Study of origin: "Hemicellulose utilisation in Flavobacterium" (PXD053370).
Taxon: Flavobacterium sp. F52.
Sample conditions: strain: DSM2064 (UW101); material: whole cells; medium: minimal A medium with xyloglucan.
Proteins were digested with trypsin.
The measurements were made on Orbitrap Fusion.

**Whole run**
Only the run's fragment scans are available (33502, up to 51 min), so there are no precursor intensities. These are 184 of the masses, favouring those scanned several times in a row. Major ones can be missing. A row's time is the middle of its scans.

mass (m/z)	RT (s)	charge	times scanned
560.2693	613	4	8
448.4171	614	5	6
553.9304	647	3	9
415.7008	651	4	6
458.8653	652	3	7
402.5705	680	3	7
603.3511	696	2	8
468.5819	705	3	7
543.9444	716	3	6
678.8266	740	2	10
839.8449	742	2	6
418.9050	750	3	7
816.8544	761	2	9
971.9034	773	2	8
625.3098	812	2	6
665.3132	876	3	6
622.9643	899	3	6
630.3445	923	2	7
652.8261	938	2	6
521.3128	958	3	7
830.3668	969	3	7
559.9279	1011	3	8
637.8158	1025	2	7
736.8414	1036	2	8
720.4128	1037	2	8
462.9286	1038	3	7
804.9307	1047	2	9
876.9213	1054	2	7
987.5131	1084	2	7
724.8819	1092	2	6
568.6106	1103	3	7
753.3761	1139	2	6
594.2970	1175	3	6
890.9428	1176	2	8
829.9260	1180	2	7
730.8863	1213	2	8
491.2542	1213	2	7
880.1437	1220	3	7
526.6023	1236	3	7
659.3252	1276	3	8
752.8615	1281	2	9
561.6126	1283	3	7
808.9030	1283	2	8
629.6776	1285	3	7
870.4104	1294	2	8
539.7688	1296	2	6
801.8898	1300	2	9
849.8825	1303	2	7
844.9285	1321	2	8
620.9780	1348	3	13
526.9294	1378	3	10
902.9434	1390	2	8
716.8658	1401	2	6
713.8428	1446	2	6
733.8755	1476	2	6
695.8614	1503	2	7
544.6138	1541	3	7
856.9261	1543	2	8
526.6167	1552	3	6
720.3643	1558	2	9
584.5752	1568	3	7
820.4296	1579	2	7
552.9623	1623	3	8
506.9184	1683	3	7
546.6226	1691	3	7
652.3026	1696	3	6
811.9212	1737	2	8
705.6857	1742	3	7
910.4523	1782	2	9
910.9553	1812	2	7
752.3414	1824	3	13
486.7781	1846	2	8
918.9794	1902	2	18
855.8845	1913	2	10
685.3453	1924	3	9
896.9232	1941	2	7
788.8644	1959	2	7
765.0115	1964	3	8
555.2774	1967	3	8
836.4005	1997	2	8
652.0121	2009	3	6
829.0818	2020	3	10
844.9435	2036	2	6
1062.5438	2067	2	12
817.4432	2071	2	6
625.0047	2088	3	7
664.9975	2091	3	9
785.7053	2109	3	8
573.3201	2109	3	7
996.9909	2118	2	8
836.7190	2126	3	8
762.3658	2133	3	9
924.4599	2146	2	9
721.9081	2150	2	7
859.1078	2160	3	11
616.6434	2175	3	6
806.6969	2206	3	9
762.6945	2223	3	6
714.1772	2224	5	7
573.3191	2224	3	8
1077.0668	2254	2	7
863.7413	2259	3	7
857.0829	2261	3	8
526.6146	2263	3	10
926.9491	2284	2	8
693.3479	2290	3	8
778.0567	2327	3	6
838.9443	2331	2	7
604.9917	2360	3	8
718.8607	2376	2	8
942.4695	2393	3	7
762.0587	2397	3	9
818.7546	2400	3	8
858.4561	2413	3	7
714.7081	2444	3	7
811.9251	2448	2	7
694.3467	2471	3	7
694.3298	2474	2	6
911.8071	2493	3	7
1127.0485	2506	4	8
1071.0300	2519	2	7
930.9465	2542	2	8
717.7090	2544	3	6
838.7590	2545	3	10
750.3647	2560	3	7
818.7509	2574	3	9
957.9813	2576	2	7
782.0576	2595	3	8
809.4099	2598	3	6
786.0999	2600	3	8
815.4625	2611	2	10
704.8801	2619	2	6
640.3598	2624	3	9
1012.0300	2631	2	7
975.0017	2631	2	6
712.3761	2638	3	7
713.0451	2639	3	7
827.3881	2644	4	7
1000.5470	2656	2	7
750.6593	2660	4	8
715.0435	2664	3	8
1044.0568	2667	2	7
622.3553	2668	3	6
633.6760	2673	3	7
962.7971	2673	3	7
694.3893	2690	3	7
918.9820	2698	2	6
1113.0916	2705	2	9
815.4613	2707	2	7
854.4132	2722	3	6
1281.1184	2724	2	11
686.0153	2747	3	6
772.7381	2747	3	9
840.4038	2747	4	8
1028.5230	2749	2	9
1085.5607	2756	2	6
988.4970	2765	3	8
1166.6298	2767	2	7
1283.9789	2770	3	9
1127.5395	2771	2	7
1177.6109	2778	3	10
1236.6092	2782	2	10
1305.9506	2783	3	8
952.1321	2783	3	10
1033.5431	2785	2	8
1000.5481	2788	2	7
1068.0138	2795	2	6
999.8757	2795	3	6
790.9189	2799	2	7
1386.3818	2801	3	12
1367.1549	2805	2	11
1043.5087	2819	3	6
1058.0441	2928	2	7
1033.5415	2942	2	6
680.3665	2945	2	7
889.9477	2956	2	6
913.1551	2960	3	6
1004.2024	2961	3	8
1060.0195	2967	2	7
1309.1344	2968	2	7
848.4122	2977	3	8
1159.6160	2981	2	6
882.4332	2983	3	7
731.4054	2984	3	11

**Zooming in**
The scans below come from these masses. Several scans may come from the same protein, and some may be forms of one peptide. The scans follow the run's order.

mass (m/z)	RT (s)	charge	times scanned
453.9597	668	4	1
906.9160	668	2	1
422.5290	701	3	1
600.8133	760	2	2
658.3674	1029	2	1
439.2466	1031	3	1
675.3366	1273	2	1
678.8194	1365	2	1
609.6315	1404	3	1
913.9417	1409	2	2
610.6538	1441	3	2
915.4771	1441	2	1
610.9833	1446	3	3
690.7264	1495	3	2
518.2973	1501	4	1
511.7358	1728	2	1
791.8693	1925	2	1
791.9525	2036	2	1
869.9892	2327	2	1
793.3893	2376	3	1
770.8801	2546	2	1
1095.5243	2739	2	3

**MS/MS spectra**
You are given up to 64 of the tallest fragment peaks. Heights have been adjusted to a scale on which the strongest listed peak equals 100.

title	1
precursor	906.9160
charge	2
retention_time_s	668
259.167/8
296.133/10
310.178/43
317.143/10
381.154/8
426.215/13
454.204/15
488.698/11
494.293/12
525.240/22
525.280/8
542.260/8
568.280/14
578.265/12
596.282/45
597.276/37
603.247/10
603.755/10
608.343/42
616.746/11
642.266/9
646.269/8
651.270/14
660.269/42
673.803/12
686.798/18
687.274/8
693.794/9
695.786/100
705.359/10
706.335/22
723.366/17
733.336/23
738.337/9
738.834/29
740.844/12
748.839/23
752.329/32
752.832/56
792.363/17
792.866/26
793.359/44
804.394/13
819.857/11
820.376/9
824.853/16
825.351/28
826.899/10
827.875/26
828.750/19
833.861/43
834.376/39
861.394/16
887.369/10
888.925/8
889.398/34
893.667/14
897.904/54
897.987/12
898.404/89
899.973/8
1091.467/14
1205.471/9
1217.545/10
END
Shortlist:
#1 GTASHAAHQNDDNALYK (almost certain)
Peak assignments: y2 = 310.18; y4 = 494.29; y5 = 608.34; y6 = 723.37; y10 = 1217.55; y13 2+ = 748.84; y14 2+ = 792.36; y15 2+ = 827.88; b4 = 317.14; b5 = 454.20; b6 = 525.24; b7 = 596.28; b8 = 733.34; b9 = 861.39; b12 = 1205.47; b12 2+ = 603.25; b13 2+ = 660.27; b14 2+ = 695.79; b15 2+ = 752.33; b16 2+ = 833.86; y6-H2O = 705.36; y6-NH3 = 706.34; y7-H2O = 820.38; b7-H2O = 578.27; b13-H2O 2+ = 651.27; b14-NH3 2+ = 687.27; b16-H2O 2+ = 824.85; b16-NH3 2+ = 825.35; a7 = 568.28; p-H2O 2+ = 897.90; p-NH3 2+ = 898.40; int ASH = 296.13; b15 2+ isotope = 752.83; y14 2+ isotope = 792.87

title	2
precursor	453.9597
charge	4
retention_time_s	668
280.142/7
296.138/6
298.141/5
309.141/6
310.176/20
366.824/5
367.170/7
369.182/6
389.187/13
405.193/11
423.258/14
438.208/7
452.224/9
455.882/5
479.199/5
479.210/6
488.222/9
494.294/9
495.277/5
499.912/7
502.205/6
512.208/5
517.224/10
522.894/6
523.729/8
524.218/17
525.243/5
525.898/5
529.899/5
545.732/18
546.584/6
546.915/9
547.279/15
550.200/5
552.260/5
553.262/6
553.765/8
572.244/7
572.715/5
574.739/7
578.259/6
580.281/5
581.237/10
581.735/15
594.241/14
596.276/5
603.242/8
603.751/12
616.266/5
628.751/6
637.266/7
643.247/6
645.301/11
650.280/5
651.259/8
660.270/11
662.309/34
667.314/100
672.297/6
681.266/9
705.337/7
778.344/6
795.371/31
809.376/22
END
Same neutral mass as scan 1, at another charge and at about the same time. Shared peaks include scan 1's b6, b7, b12 2+, b13 2+, y2 and y4.
Shortlist:
#1 GTASHAAHQNDDNALYK (almost certain)
Peak assignments: y2 = 310.18; y3 = 423.26; y4 = 494.29; y15 3+ = 552.26; b6 = 525.24; b7 = 596.28; b8 2+ = 367.17; b10 2+ = 488.22; b11 2+ = 545.73; b12 2+ = 603.24; b13 2+ = 660.27; b7-H2O = 578.26; b10-H2O 2+ = 479.21; b12-H2O 2+ = 594.24; b13-H2O 2+ = 651.26
Further peaks fit a co-eluting peptide: IQSQYNR/2 at m/z 454.73, with y3 = 452.22; y4 = 580.28; y5 = 667.31; y6 = 795.37

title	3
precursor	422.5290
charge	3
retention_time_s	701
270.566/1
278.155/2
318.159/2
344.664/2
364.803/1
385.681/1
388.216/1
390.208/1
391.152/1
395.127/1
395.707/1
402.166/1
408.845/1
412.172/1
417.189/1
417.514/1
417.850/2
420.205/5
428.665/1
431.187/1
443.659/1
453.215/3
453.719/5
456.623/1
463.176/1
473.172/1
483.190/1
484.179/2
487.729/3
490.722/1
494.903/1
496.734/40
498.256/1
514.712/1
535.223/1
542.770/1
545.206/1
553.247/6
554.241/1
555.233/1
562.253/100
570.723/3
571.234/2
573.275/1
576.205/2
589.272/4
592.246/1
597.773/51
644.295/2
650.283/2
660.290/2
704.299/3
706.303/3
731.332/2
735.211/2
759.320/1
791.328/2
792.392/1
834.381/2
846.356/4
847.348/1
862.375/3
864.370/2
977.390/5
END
Shortlist:
#1 AAMSDRVDSADK (almost certain)
Peak assignments: y4 = 420.21; y7 2+ = 395.71; y8 2+ = 453.22; y9 2+ = 496.73; y10 2+ = 562.25; y11 2+ = 597.77; y9-H2O 2+ = 487.73; y10-H2O 2+ = 553.25

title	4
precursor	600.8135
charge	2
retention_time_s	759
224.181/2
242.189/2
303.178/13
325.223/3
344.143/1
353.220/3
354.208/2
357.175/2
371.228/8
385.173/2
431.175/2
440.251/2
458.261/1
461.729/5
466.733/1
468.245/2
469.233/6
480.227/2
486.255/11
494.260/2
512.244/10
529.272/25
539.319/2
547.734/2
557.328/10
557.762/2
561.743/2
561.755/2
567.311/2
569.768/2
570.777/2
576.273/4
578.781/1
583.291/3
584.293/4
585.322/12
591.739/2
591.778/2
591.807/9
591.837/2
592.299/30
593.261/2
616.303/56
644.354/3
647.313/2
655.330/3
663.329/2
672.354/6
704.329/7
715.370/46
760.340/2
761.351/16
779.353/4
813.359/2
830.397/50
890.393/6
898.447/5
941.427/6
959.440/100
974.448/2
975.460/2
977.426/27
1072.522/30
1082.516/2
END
Shortlist:
#1 KIEDVSPEQR (almost certain)
Peak assignments: y2 = 303.18; y4 = 529.27; y5 = 616.30; y6 = 715.37; y7 = 830.40; y8 = 959.44; y8 2+ = 480.23; y9 = 1072.52; b3 = 371.23; b4 = 486.26; b5 = 585.32; b6 = 672.35; b8 = 898.45; y4-NH3 = 512.24; y8-H2O = 941.43; b3-H2O = 353.22; b4-H2O = 468.25; b4-NH3 = 469.23; b5-H2O = 567.31; b6-NH3 = 655.33; a4 = 458.26; a5 = 557.33; p-H2O 2+ = 591.81; p-NH3 2+ = 592.30; int EDV = 344.14; int EDVS = 431.18

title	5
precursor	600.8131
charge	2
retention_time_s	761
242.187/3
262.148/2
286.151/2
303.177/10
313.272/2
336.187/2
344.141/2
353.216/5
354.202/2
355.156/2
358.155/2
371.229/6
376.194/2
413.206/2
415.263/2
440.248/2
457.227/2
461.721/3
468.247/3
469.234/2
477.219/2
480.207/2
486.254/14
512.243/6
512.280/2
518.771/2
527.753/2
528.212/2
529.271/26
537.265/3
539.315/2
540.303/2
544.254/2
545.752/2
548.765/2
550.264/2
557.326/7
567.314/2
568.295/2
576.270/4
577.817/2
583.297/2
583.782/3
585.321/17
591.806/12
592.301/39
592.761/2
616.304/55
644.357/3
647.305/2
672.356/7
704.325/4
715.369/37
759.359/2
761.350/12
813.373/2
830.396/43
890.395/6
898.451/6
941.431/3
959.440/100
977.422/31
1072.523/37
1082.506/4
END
Same precursor as scan 4 and at about the same time. Shared peaks include scan 4's b8, y2, y4, y5, y6, y7, y8 and y9.
Shortlist:
#1 KIEDVSPEQR (almost certain)
Peak assignments: y2 = 303.18; y4 = 529.27; y5 = 616.30; y6 = 715.37; y7 = 830.40; y8 = 959.44; y9 = 1072.52; b2 = 242.19; b3 = 371.23; b4 = 486.25; b5 = 585.32; b6 = 672.36; b8 = 898.45; y2-NH3 = 286.15; y4-NH3 = 512.24; y7-NH3 = 813.37; y8-H2O = 941.43; y9-H2O 2+ = 527.75; b3-H2O = 353.22; b3-NH3 = 354.20; b4-H2O = 468.25; b4-NH3 = 469.23; b5-H2O = 567.31; b5-NH3 = 568.30; a5 = 557.33; a6 = 644.36; p-H2O 2+ = 591.81; p-NH3 2+ = 592.30; int EDV = 344.14; int IEDV = 457.23

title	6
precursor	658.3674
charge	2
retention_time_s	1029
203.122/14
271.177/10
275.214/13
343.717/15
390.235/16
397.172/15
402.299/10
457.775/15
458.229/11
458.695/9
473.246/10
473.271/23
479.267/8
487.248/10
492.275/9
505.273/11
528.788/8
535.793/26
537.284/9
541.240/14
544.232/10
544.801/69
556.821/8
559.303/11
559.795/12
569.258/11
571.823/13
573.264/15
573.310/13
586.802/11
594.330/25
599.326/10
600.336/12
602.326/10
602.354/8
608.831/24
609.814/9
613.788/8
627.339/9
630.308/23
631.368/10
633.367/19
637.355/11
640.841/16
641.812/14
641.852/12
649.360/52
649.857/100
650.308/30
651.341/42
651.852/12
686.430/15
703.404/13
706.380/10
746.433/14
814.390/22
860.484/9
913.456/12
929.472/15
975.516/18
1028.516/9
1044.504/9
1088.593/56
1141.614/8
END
Shortlist:
#1 GKSEIDRELLR (highly likely)
Peak assignments: y5 = 686.43; y5 2+ = 343.72; y7 2+ = 457.78; b6 = 630.31; b8 2+ = 458.23; b10 = 1141.61; y2-NH3 = 271.18; p-H2O 2+ = 649.36; p-NH3 2+ = 649.86

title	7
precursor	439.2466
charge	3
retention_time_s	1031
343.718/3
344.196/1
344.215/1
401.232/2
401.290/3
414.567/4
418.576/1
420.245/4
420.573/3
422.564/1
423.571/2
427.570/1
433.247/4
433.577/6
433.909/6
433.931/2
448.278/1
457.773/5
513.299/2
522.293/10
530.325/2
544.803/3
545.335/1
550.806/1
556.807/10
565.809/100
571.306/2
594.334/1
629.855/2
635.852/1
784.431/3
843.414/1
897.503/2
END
Shortlist:
#1 GKSEIDRELLR (almost certain)
Peak assignments: y3 = 401.29; y4 = 530.33; y5 2+ = 343.72; y6 2+ = 401.23; y7 2+ = 457.77; y8 2+ = 522.29; y9 2+ = 565.81; y10 2+ = 629.86; b10 2+ = 571.31; y4-NH3 = 513.30; y6-NH3 = 784.43; y7-NH3 = 897.50; y9-H2O 2+ = 556.81; p-H2O 3+ = 433.25; p-NH3 3+ = 433.58; p-NH3 3+ isotope = 433.91

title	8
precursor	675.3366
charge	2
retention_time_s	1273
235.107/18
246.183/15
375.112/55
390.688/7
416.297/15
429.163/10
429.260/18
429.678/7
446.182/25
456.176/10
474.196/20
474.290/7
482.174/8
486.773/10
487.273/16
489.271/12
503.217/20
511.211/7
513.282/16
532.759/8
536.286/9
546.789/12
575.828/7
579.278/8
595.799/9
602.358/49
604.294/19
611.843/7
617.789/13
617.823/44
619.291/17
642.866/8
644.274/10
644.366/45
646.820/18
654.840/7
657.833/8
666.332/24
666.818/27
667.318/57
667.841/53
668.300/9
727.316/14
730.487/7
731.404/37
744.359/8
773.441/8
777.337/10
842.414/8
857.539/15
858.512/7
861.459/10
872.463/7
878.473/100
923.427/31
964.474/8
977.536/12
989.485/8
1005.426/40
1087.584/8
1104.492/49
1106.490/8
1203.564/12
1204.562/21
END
Shortlist:
#1 DFDDQRVEVVK (highly likely)
Peak assignments: y2 = 246.18; y4 = 474.29; y7 2+ = 429.26; y8 2+ = 486.77; y9 = 1087.58; y10 2+ = 617.82; b8 = 1005.43; b8 2+ = 503.22; b9 = 1104.49; b10 = 1203.56; a2 = 235.11; p-H2O 2+ = 666.33; p-NH3 2+ = 666.82
Further peaks fit a co-eluting peptide: GSDDVFEGEIRK/2 at m/z 676.32, with b4 = 375.11; y3 = 416.30; y5 = 602.36; y6 = 731.40; y7 = 878.47; y8 = 977.54

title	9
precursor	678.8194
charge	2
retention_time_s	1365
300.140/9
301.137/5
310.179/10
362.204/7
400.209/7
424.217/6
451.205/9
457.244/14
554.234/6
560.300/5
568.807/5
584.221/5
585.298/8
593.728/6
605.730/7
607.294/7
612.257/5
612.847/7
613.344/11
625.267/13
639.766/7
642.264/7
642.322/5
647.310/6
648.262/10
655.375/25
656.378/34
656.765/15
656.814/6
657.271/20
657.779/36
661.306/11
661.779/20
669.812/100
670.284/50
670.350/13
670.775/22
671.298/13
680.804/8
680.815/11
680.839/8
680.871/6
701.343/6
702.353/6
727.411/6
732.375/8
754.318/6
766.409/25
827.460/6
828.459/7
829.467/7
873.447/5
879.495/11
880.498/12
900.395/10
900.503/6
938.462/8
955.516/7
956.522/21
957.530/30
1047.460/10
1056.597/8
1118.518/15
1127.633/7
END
Shortlist:
#1 HTSNNAFQFYK (almost certain)
Peak assignments: y2 = 310.18; y3 = 457.24; y4 = 585.30; y5 = 732.38; y9 = 1118.52; b5 = 554.23; b6 = 625.27; b8 = 900.40; b9 = 1047.46; b7-H2O = 754.32; p-H2O 2+ = 669.81
Further peaks fit a co-eluting peptide: MPAVGATAPPVGSAK/2 at m/z 677.36, with b3 = 300.14; y4 = 362.20; y7 = 655.38; y9 = 827.46; y11 = 955.52

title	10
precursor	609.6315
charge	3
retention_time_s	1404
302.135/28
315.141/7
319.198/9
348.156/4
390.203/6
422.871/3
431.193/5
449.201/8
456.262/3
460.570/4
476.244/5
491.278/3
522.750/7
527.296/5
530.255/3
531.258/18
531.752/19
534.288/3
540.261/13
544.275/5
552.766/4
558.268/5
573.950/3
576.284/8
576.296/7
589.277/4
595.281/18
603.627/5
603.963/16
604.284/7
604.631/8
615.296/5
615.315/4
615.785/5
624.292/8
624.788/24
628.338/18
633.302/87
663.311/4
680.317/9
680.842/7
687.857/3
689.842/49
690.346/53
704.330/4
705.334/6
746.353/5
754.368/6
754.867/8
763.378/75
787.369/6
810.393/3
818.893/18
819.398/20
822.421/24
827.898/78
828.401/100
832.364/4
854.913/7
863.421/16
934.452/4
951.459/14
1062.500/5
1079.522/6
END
Shortlist:
#1 TAEFLWQEGHTAHATK (almost certain)
Peak assignments: y3 = 319.20; y4 = 456.26; y5 = 527.30; y6 = 628.34; y8 = 822.42; y9 = 951.46; y9 2+ = 476.24; y10 = 1079.52; y10 2+ = 540.26; y11 2+ = 633.30; y12 2+ = 689.84; y13 2+ = 763.38; y14 2+ = 827.90; y15 2+ = 863.42; b3 = 302.14; b4 = 449.20; b9 = 1062.50; y9-NH3 = 934.45; y10-H2O 2+ = 531.26; y10-NH3 2+ = 531.75; y11-H2O 2+ = 624.29; y11-NH3 2+ = 624.79; y12-H2O 2+ = 680.84; y13-H2O 2+ = 754.37; y13-NH3 2+ = 754.87; y14-H2O 2+ = 818.89; y14-NH3 2+ = 819.40; y15-NH3 2+ = 854.91; b4-H2O = 431.19; b5-H2O = 544.28; b15-NH3 2+ = 832.36; p-H2O 3+ = 603.63; p-NH3 3+ = 603.96; int AEF = 348.16; int EFL = 390.20; int EFLW = 576.28; y12 2+ isotope = 690.35; y14 2+ isotope = 828.40

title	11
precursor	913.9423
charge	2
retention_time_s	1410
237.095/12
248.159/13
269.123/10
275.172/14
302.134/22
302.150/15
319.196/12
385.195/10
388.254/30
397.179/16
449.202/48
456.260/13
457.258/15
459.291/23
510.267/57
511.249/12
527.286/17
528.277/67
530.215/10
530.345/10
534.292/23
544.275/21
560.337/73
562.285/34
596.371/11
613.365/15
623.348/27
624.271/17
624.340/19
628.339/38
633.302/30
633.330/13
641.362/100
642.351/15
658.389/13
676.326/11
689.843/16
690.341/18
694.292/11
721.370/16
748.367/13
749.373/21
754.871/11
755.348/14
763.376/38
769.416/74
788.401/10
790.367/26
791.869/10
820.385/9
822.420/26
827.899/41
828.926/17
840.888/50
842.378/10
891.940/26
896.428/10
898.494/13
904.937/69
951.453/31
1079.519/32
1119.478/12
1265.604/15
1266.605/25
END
Same neutral mass as scan 10, at another charge and at about the same time. Shared peaks include that scan's y6, y8, y9, y10, y11 2+, y12 2+, y13 2+ and y14 2+.
Shortlist:
#1 TAEFLWQEGHTAHATK (almost certain)
Peak assignments: y2 = 248.16; y3 = 319.20; y4 = 456.26; y5 = 527.29; y6 = 628.34; y8 = 822.42; y9 = 951.45; y10 = 1079.52; y11 = 1265.60; y11 2+ = 633.30; y12 2+ = 689.84; y13 2+ = 763.38; y14 2+ = 827.90; b3 = 302.13; b4 = 449.20; b5 = 562.29; b6 = 748.37; b14 2+ = 790.37; b15 2+ = 840.89; y5-NH3 = 510.27; y13-NH3 2+ = 754.87; b5-H2O = 544.28; a5 = 534.29; p-H2O 2+ = 904.94; y12 2+ isotope = 690.34

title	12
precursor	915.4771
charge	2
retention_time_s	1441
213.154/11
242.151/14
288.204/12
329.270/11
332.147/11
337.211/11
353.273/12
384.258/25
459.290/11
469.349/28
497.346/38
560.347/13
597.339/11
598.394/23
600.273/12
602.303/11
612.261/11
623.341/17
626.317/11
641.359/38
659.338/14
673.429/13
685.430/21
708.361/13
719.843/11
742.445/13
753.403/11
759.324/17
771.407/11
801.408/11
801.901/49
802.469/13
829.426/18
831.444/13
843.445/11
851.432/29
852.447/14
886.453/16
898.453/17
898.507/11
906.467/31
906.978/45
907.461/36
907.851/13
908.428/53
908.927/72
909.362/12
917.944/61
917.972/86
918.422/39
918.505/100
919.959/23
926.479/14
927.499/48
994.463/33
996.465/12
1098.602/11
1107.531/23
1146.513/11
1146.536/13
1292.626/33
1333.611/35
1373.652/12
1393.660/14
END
Shortlist:
#1 KVGVLTSGGDSPGMNAAIR (almost certain)
Peak assignments: y2 = 288.20; y8 = 829.43; y14 = 1333.61; y17 2+ = 801.90; y18 2+ = 851.43; b4 = 384.26; b5 = 497.35; b6 = 598.39; b7 = 685.43; b8 = 742.45; y9-H2O = 898.45; a5 = 469.35; p-H2O 2+ = 906.47; p-NH3 2+ = 906.98

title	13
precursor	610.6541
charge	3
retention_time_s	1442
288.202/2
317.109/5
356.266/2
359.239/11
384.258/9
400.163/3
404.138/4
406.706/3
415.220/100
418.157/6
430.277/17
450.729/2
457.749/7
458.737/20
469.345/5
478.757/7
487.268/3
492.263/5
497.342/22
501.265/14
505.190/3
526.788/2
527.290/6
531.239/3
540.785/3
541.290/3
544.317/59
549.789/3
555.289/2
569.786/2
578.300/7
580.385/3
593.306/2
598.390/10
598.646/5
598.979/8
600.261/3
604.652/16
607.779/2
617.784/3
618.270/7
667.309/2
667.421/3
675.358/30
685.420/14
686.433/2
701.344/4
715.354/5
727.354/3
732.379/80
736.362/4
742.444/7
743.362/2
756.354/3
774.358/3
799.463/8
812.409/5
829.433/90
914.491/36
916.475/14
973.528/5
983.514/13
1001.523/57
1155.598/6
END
Same neutral mass as scan 12, in a different charge state and at about the same time. Shared peaks include that scan's b4, b5, b6, b7, b8, y2 and y8.
Shortlist:
#1 KVGVLTSGGDSPGMNAAIR (almost certain)
Peak assignments: y2 = 288.20; y3 = 359.24; y4 = 430.28; y5 = 544.32; y6 = 675.36; y7 = 732.38; y8 = 829.43; y8 2+ = 415.22; y9 2+ = 458.74; y14 2+ = 667.31; b4 = 384.26; b5 = 497.34; b6 = 598.39; b7 = 685.42; b8 = 742.44; b9 = 799.46; b10 = 914.49; b10 2+ = 457.75; b11 = 1001.52; b11 2+ = 501.27; b12 2+ = 549.79; b13 = 1155.60; b13 2+ = 578.30; b16 2+ = 736.36; y5-NH3 = 527.29; y7-NH3 = 715.35; y8-NH3 = 812.41; y8-NH3 2+ = 406.71; y13-H2O 2+ = 607.78; b6-H2O = 580.39; b11-H2O = 983.51; b11-H2O 2+ = 492.26; b12-H2O 2+ = 540.79; b13-NH3 2+ = 569.79; b16-H2O 2+ = 727.35; a4 = 356.27; a5 = 469.35; a11 = 973.53; p-H2O 3+ = 604.65; int SGGD = 317.11; int PGMN = 400.16; b12-H2O 2+ isotope = 541.29

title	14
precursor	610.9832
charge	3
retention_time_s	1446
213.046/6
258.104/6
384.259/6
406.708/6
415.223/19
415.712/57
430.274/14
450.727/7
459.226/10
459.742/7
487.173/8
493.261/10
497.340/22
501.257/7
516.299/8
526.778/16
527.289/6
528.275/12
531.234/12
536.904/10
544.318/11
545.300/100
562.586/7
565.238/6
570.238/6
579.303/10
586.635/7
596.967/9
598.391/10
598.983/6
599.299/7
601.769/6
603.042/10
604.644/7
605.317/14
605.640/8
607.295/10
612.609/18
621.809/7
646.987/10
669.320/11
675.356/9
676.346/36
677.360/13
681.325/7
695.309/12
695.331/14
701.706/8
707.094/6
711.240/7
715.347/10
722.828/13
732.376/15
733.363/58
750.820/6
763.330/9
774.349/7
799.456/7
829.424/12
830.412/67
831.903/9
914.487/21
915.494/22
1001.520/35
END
Compared with scan 13, this peptide measures about 0.99 Da heavier. Recurring here: that scan's b4, b5, b6, b9, b10, b11, b11 2+ and y4. Moved by the same mass, divided by the ion's charge: that scan's y5 to 545.30, y6 to 676.35, y7 to 733.36, y8 to 830.41, y8 2+ to 415.71.
Shortlist:
#1 KVGVLTSGGDSPGMN(deam)AAIR (almost certain)
Peak assignments: y4 = 430.27; y5 = 545.30; y6 = 676.35; y7 = 733.36; y8 = 830.41; y8 2+ = 415.71; y9 2+ = 459.23; b4 = 384.26; b5 = 497.34; b6 = 598.39; b9 = 799.46; b10 = 914.49; b11 = 1001.52; b11 2+ = 501.26; y5-NH3 = 528.28; b10 isotope = 915.49

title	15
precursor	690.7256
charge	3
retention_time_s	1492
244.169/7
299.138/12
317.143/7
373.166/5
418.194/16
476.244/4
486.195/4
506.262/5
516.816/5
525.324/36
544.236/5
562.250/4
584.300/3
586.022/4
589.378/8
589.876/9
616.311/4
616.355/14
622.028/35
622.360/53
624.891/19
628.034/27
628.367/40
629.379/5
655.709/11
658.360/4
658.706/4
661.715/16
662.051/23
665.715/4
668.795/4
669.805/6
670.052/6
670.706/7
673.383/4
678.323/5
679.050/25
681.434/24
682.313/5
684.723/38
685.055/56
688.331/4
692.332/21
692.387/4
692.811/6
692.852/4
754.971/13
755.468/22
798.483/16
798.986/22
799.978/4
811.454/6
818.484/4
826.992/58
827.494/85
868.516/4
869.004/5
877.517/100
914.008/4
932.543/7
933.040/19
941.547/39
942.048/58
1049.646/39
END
Shortlist:
#1 STQTGSFIAKPTILRPQPK (almost certain)
Peak assignments: y2 = 244.17; y9 = 1049.65; y9 2+ = 525.32; y10 2+ = 589.38; y11 2+ = 624.89; y12 2+ = 681.43; y13 2+ = 754.97; y14 2+ = 798.48; y15 2+ = 826.99; y16 2+ = 877.52; y17 2+ = 941.55; y17 3+ = 628.03; y18 3+ = 661.72; b3 = 317.14; b4 = 418.19; b6 = 562.25; b17 2+ = 914.01; y9-NH3 2+ = 516.82; y15-NH3 2+ = 818.48; y16-H2O 2+ = 868.52; y16-NH3 2+ = 869.00; y17-H2O 2+ = 932.54; y17-NH3 2+ = 933.04; b3-H2O = 299.14; b6-H2O = 544.24; p-H2O 3+ = 684.72; p-NH3 3+ = 685.06; y10 2+ isotope = 589.88; y17 3+ isotope = 628.37; y18 3+ isotope = 662.05; y13 2+ isotope = 755.47; y14 2+ isotope = 798.99; y15 2+ isotope = 827.49; y17 2+ isotope = 942.05

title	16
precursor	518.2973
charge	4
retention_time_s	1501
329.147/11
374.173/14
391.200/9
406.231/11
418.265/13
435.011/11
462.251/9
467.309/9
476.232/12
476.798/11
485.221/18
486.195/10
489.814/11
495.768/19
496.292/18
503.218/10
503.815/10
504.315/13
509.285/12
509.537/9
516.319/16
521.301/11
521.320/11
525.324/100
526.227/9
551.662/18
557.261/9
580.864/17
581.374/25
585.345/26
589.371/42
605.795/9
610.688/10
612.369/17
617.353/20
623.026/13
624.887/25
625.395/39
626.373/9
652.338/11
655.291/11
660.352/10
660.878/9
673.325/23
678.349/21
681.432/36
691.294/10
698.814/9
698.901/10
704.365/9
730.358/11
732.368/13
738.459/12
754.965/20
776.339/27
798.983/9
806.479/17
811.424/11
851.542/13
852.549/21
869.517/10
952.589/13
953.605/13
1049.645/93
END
Same neutral mass as scan 15, at another charge and at about the same time. The peaks in common include that scan's y9, y9 2+, y10 2+, y11 2+, y12 2+ and y13 2+.
Shortlist:
#1 STQTGSFIAKPTILRPQPK (almost certain)
Peak assignments: y6 = 738.46; y7 = 851.54; y8 = 952.59; y8 2+ = 476.80; y9 = 1049.65; y9 2+ = 525.32; y10 2+ = 589.37; y11 2+ = 624.89; y12 2+ = 681.43; y13 2+ = 754.97; y15 3+ = 551.66; y16 3+ = 585.35; y9-H2O 2+ = 516.32; y10-NH3 2+ = 580.86; int PTILR = 581.37

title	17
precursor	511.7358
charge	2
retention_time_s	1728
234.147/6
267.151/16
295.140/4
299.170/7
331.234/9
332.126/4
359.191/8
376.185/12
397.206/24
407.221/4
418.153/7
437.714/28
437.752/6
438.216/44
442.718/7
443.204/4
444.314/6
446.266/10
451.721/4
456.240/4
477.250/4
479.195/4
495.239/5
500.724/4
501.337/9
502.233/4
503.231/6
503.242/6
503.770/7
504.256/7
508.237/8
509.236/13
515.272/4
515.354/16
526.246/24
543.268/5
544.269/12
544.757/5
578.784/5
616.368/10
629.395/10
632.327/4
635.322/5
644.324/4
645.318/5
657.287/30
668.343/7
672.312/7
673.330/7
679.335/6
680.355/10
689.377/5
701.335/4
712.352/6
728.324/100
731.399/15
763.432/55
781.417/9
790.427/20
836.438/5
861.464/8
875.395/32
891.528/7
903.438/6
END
Shortlist:
#1 FFAMEYSK (almost certain)
Peak assignments: y2 = 234.15; y3 = 397.21; y4 = 526.25; y5 = 657.29; y6 = 728.32; y7 = 875.40; b2 = 295.14; y4-H2O = 508.24; a2 = 267.15; int AME = 332.13; int FAME = 479.20

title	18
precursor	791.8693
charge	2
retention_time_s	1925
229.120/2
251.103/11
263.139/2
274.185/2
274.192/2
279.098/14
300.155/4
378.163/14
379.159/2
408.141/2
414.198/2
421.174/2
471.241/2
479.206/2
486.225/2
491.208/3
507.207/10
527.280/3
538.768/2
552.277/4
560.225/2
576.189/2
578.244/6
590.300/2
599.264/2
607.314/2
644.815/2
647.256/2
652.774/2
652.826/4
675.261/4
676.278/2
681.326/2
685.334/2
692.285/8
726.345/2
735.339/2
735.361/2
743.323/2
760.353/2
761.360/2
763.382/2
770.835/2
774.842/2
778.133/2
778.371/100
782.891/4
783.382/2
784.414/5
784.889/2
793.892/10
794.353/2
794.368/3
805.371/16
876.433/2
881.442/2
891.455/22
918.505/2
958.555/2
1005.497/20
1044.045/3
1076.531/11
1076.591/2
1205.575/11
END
Shortlist:
#1 DYVEANLPEYDVR (almost certain)
Peak assignments: y2 = 274.19; y4 = 552.28; y5 = 681.33; y6 = 778.37; y7 = 891.46; y8 = 1005.50; y9 = 1076.53; y9 2+ = 538.77; y10 = 1205.58; y11 2+ = 652.83; b2 = 279.10; b3 = 378.16; b4 = 507.21; b5 = 578.24; b6 = 692.29; b7 = 805.37; y6-H2O = 760.35; b6-NH3 = 675.26; a2 = 251.10; int YV = 263.14; int VEA = 300.16; int EYD = 408.14; int VEAN = 414.20

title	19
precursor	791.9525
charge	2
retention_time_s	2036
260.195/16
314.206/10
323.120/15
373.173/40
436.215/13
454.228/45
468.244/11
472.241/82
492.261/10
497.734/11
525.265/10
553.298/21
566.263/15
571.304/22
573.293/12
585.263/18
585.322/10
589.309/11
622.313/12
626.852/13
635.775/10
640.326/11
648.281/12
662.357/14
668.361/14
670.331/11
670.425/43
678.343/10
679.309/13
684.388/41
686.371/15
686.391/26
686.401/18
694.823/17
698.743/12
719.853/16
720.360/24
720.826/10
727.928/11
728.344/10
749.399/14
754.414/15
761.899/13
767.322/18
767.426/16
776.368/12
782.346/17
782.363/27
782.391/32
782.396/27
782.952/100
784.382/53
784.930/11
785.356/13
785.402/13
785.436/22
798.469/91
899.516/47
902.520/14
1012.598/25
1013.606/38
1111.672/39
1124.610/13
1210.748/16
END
Shortlist:
#1 EDKVVLTPLEQAIK (almost certain)
Peak assignments: y2 = 260.20; y7 = 798.47; y8 = 899.52; y9 = 1012.60; y10 = 1111.67; y11 = 1210.75; b3 = 373.17; b4 = 472.24; b5 = 571.30; b6 = 684.39; b7 = 785.44; b10 = 1124.61; b11 2+ = 626.85; b12 2+ = 662.36; y3-NH3 = 314.21; b4-H2O = 454.23; b5-H2O = 553.30; b7-H2O = 767.43; p-H2O 2+ = 782.95; int PLEQ = 468.24

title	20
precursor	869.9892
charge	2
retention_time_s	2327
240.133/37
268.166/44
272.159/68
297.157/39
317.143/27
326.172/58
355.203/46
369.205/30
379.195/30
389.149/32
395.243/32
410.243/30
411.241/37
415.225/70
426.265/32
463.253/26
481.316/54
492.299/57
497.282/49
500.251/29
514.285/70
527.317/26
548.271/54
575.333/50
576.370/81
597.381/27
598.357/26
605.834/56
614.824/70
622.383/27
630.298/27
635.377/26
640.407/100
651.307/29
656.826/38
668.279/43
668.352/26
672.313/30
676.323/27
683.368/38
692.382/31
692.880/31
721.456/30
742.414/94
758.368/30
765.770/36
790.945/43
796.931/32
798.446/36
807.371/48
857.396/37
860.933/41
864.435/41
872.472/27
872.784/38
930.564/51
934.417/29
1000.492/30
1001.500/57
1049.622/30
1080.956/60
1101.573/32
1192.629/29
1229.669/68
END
Shortlist:
#1 GTVVGLIVHATDITQSK (highly likely)
Peak assignments: y4 = 463.25; y9 = 1000.49; y15 2+ = 790.95; b6 = 527.32; b7 = 640.41; b16 2+ = 796.93; y13-NH3 2+ = 683.37; b3-H2O = 240.13; b7-H2O = 622.38; b8-H2O = 721.46

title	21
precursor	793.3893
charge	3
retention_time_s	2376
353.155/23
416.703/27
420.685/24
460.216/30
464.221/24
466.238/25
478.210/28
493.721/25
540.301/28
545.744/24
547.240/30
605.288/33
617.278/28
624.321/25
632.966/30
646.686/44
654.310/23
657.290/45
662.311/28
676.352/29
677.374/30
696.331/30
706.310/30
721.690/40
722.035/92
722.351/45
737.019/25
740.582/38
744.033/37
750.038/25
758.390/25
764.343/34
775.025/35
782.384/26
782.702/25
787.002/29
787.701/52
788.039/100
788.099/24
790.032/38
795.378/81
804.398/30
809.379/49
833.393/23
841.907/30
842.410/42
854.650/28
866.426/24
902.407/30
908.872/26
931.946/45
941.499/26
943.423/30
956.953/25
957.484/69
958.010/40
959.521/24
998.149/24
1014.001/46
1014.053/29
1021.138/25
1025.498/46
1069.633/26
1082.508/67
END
Shortlist: not identified

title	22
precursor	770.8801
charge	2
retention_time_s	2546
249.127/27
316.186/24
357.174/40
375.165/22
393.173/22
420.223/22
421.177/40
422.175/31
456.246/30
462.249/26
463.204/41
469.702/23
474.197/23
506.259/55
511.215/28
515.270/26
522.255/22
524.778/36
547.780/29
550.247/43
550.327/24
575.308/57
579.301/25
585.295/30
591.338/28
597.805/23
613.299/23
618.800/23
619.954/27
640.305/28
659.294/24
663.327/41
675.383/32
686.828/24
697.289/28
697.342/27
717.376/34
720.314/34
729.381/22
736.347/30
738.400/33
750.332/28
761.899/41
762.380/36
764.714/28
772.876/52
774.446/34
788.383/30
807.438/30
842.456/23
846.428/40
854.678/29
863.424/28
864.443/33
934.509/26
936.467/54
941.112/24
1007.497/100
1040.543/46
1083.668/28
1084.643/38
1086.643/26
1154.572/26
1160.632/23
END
Shortlist:
#1 LADSFADFVEADLK (highly likely)
Peak assignments: y5 = 575.31; y8 = 936.47; y9 = 1007.50; y10 = 1154.57; b7 = 720.31; p-NH3 2+ = 762.38

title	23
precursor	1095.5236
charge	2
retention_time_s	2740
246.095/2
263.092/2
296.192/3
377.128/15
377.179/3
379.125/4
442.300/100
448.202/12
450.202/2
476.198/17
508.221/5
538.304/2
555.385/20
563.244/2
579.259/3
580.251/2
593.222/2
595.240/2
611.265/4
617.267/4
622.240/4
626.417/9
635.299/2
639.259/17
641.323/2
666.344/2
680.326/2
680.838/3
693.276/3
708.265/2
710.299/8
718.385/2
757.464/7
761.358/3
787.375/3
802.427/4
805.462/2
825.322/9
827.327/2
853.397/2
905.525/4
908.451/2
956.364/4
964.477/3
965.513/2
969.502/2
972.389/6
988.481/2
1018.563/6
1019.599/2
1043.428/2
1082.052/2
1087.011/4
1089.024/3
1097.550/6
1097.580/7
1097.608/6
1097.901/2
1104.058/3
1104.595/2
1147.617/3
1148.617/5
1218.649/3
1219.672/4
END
Shortlist:
#1 MMNVYADFAENFMAIPVVK (almost certain)
Peak assignments: y4 = 442.30; y5 = 555.39; y6 = 626.42; y7 = 757.46; y9 = 1018.56; y10 = 1147.62; y11 = 1218.65; y17 2+ = 964.48; b2 = 263.09; b3 = 377.13; b4 = 476.20; b5 = 639.26; b6 = 710.30; b7 = 825.32; b8 = 972.39; b9 = 1043.43; b5-NH3 = 622.24; b6-NH3 = 693.28; a4 = 448.20; a5 = 611.27; p-NH3 2+ = 1087.01; int NVY = 377.18; int MNVY = 508.22

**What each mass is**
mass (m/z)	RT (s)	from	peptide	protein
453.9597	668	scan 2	GTASHAAHQNDDNALYK	dapE
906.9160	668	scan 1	GTASHAAHQNDDNALYK	dapE
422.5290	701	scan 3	AAMSDRVDSADK	-
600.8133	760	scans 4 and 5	KIEDVSPEQR	-
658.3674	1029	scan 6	GKSEIDRELLR	pfkA
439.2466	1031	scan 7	GKSEIDRELLR	pfkA
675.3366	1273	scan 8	DFDDQRVEVVK	-
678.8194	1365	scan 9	HTSNNAFQFYK	-
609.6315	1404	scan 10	TAEFLWQEGHTAHATK	proS
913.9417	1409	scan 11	TAEFLWQEGHTAHATK	proS
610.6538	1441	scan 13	KVGVLTSGGDSPGMNAAIR	pfkA
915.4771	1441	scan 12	KVGVLTSGGDSPGMNAAIR	pfkA
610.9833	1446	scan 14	KVGVLTSGGDSPGMN(deam)AAIR	pfkA
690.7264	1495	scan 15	STQTGSFIAKPTILRPQPK	-
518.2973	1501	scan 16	STQTGSFIAKPTILRPQPK	-
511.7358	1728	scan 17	FFAMEYSK	-
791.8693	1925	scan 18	DYVEANLPEYDVR	pfkA
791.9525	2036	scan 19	EDKVVLTPLEQAIK	pfkA
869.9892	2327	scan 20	GTVVGLIVHATDITQSK	-
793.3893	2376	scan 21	no label	-
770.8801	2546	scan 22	LADSFADFVEADLK	-
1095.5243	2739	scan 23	MMNVYADFAENFMAIPVVK	proS

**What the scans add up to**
- Scans 6, 7, 12, 13, 14, 18 and 19: 4 peptides of ATP-dependent 6-phosphofructokinase (pfkA, A0A1G5HEW4, Flavobacterium anhuiense). These scans cover residues 7-25, 240-252 and 297-321 of its 328 residues.
- Scans 10, 11 and 23: 2 peptides of Proline--tRNA ligase (proS, A0A444W486, Flavobacterium anhuiense). These scans cover residues 166-181 and 191-209 of its 492 residues.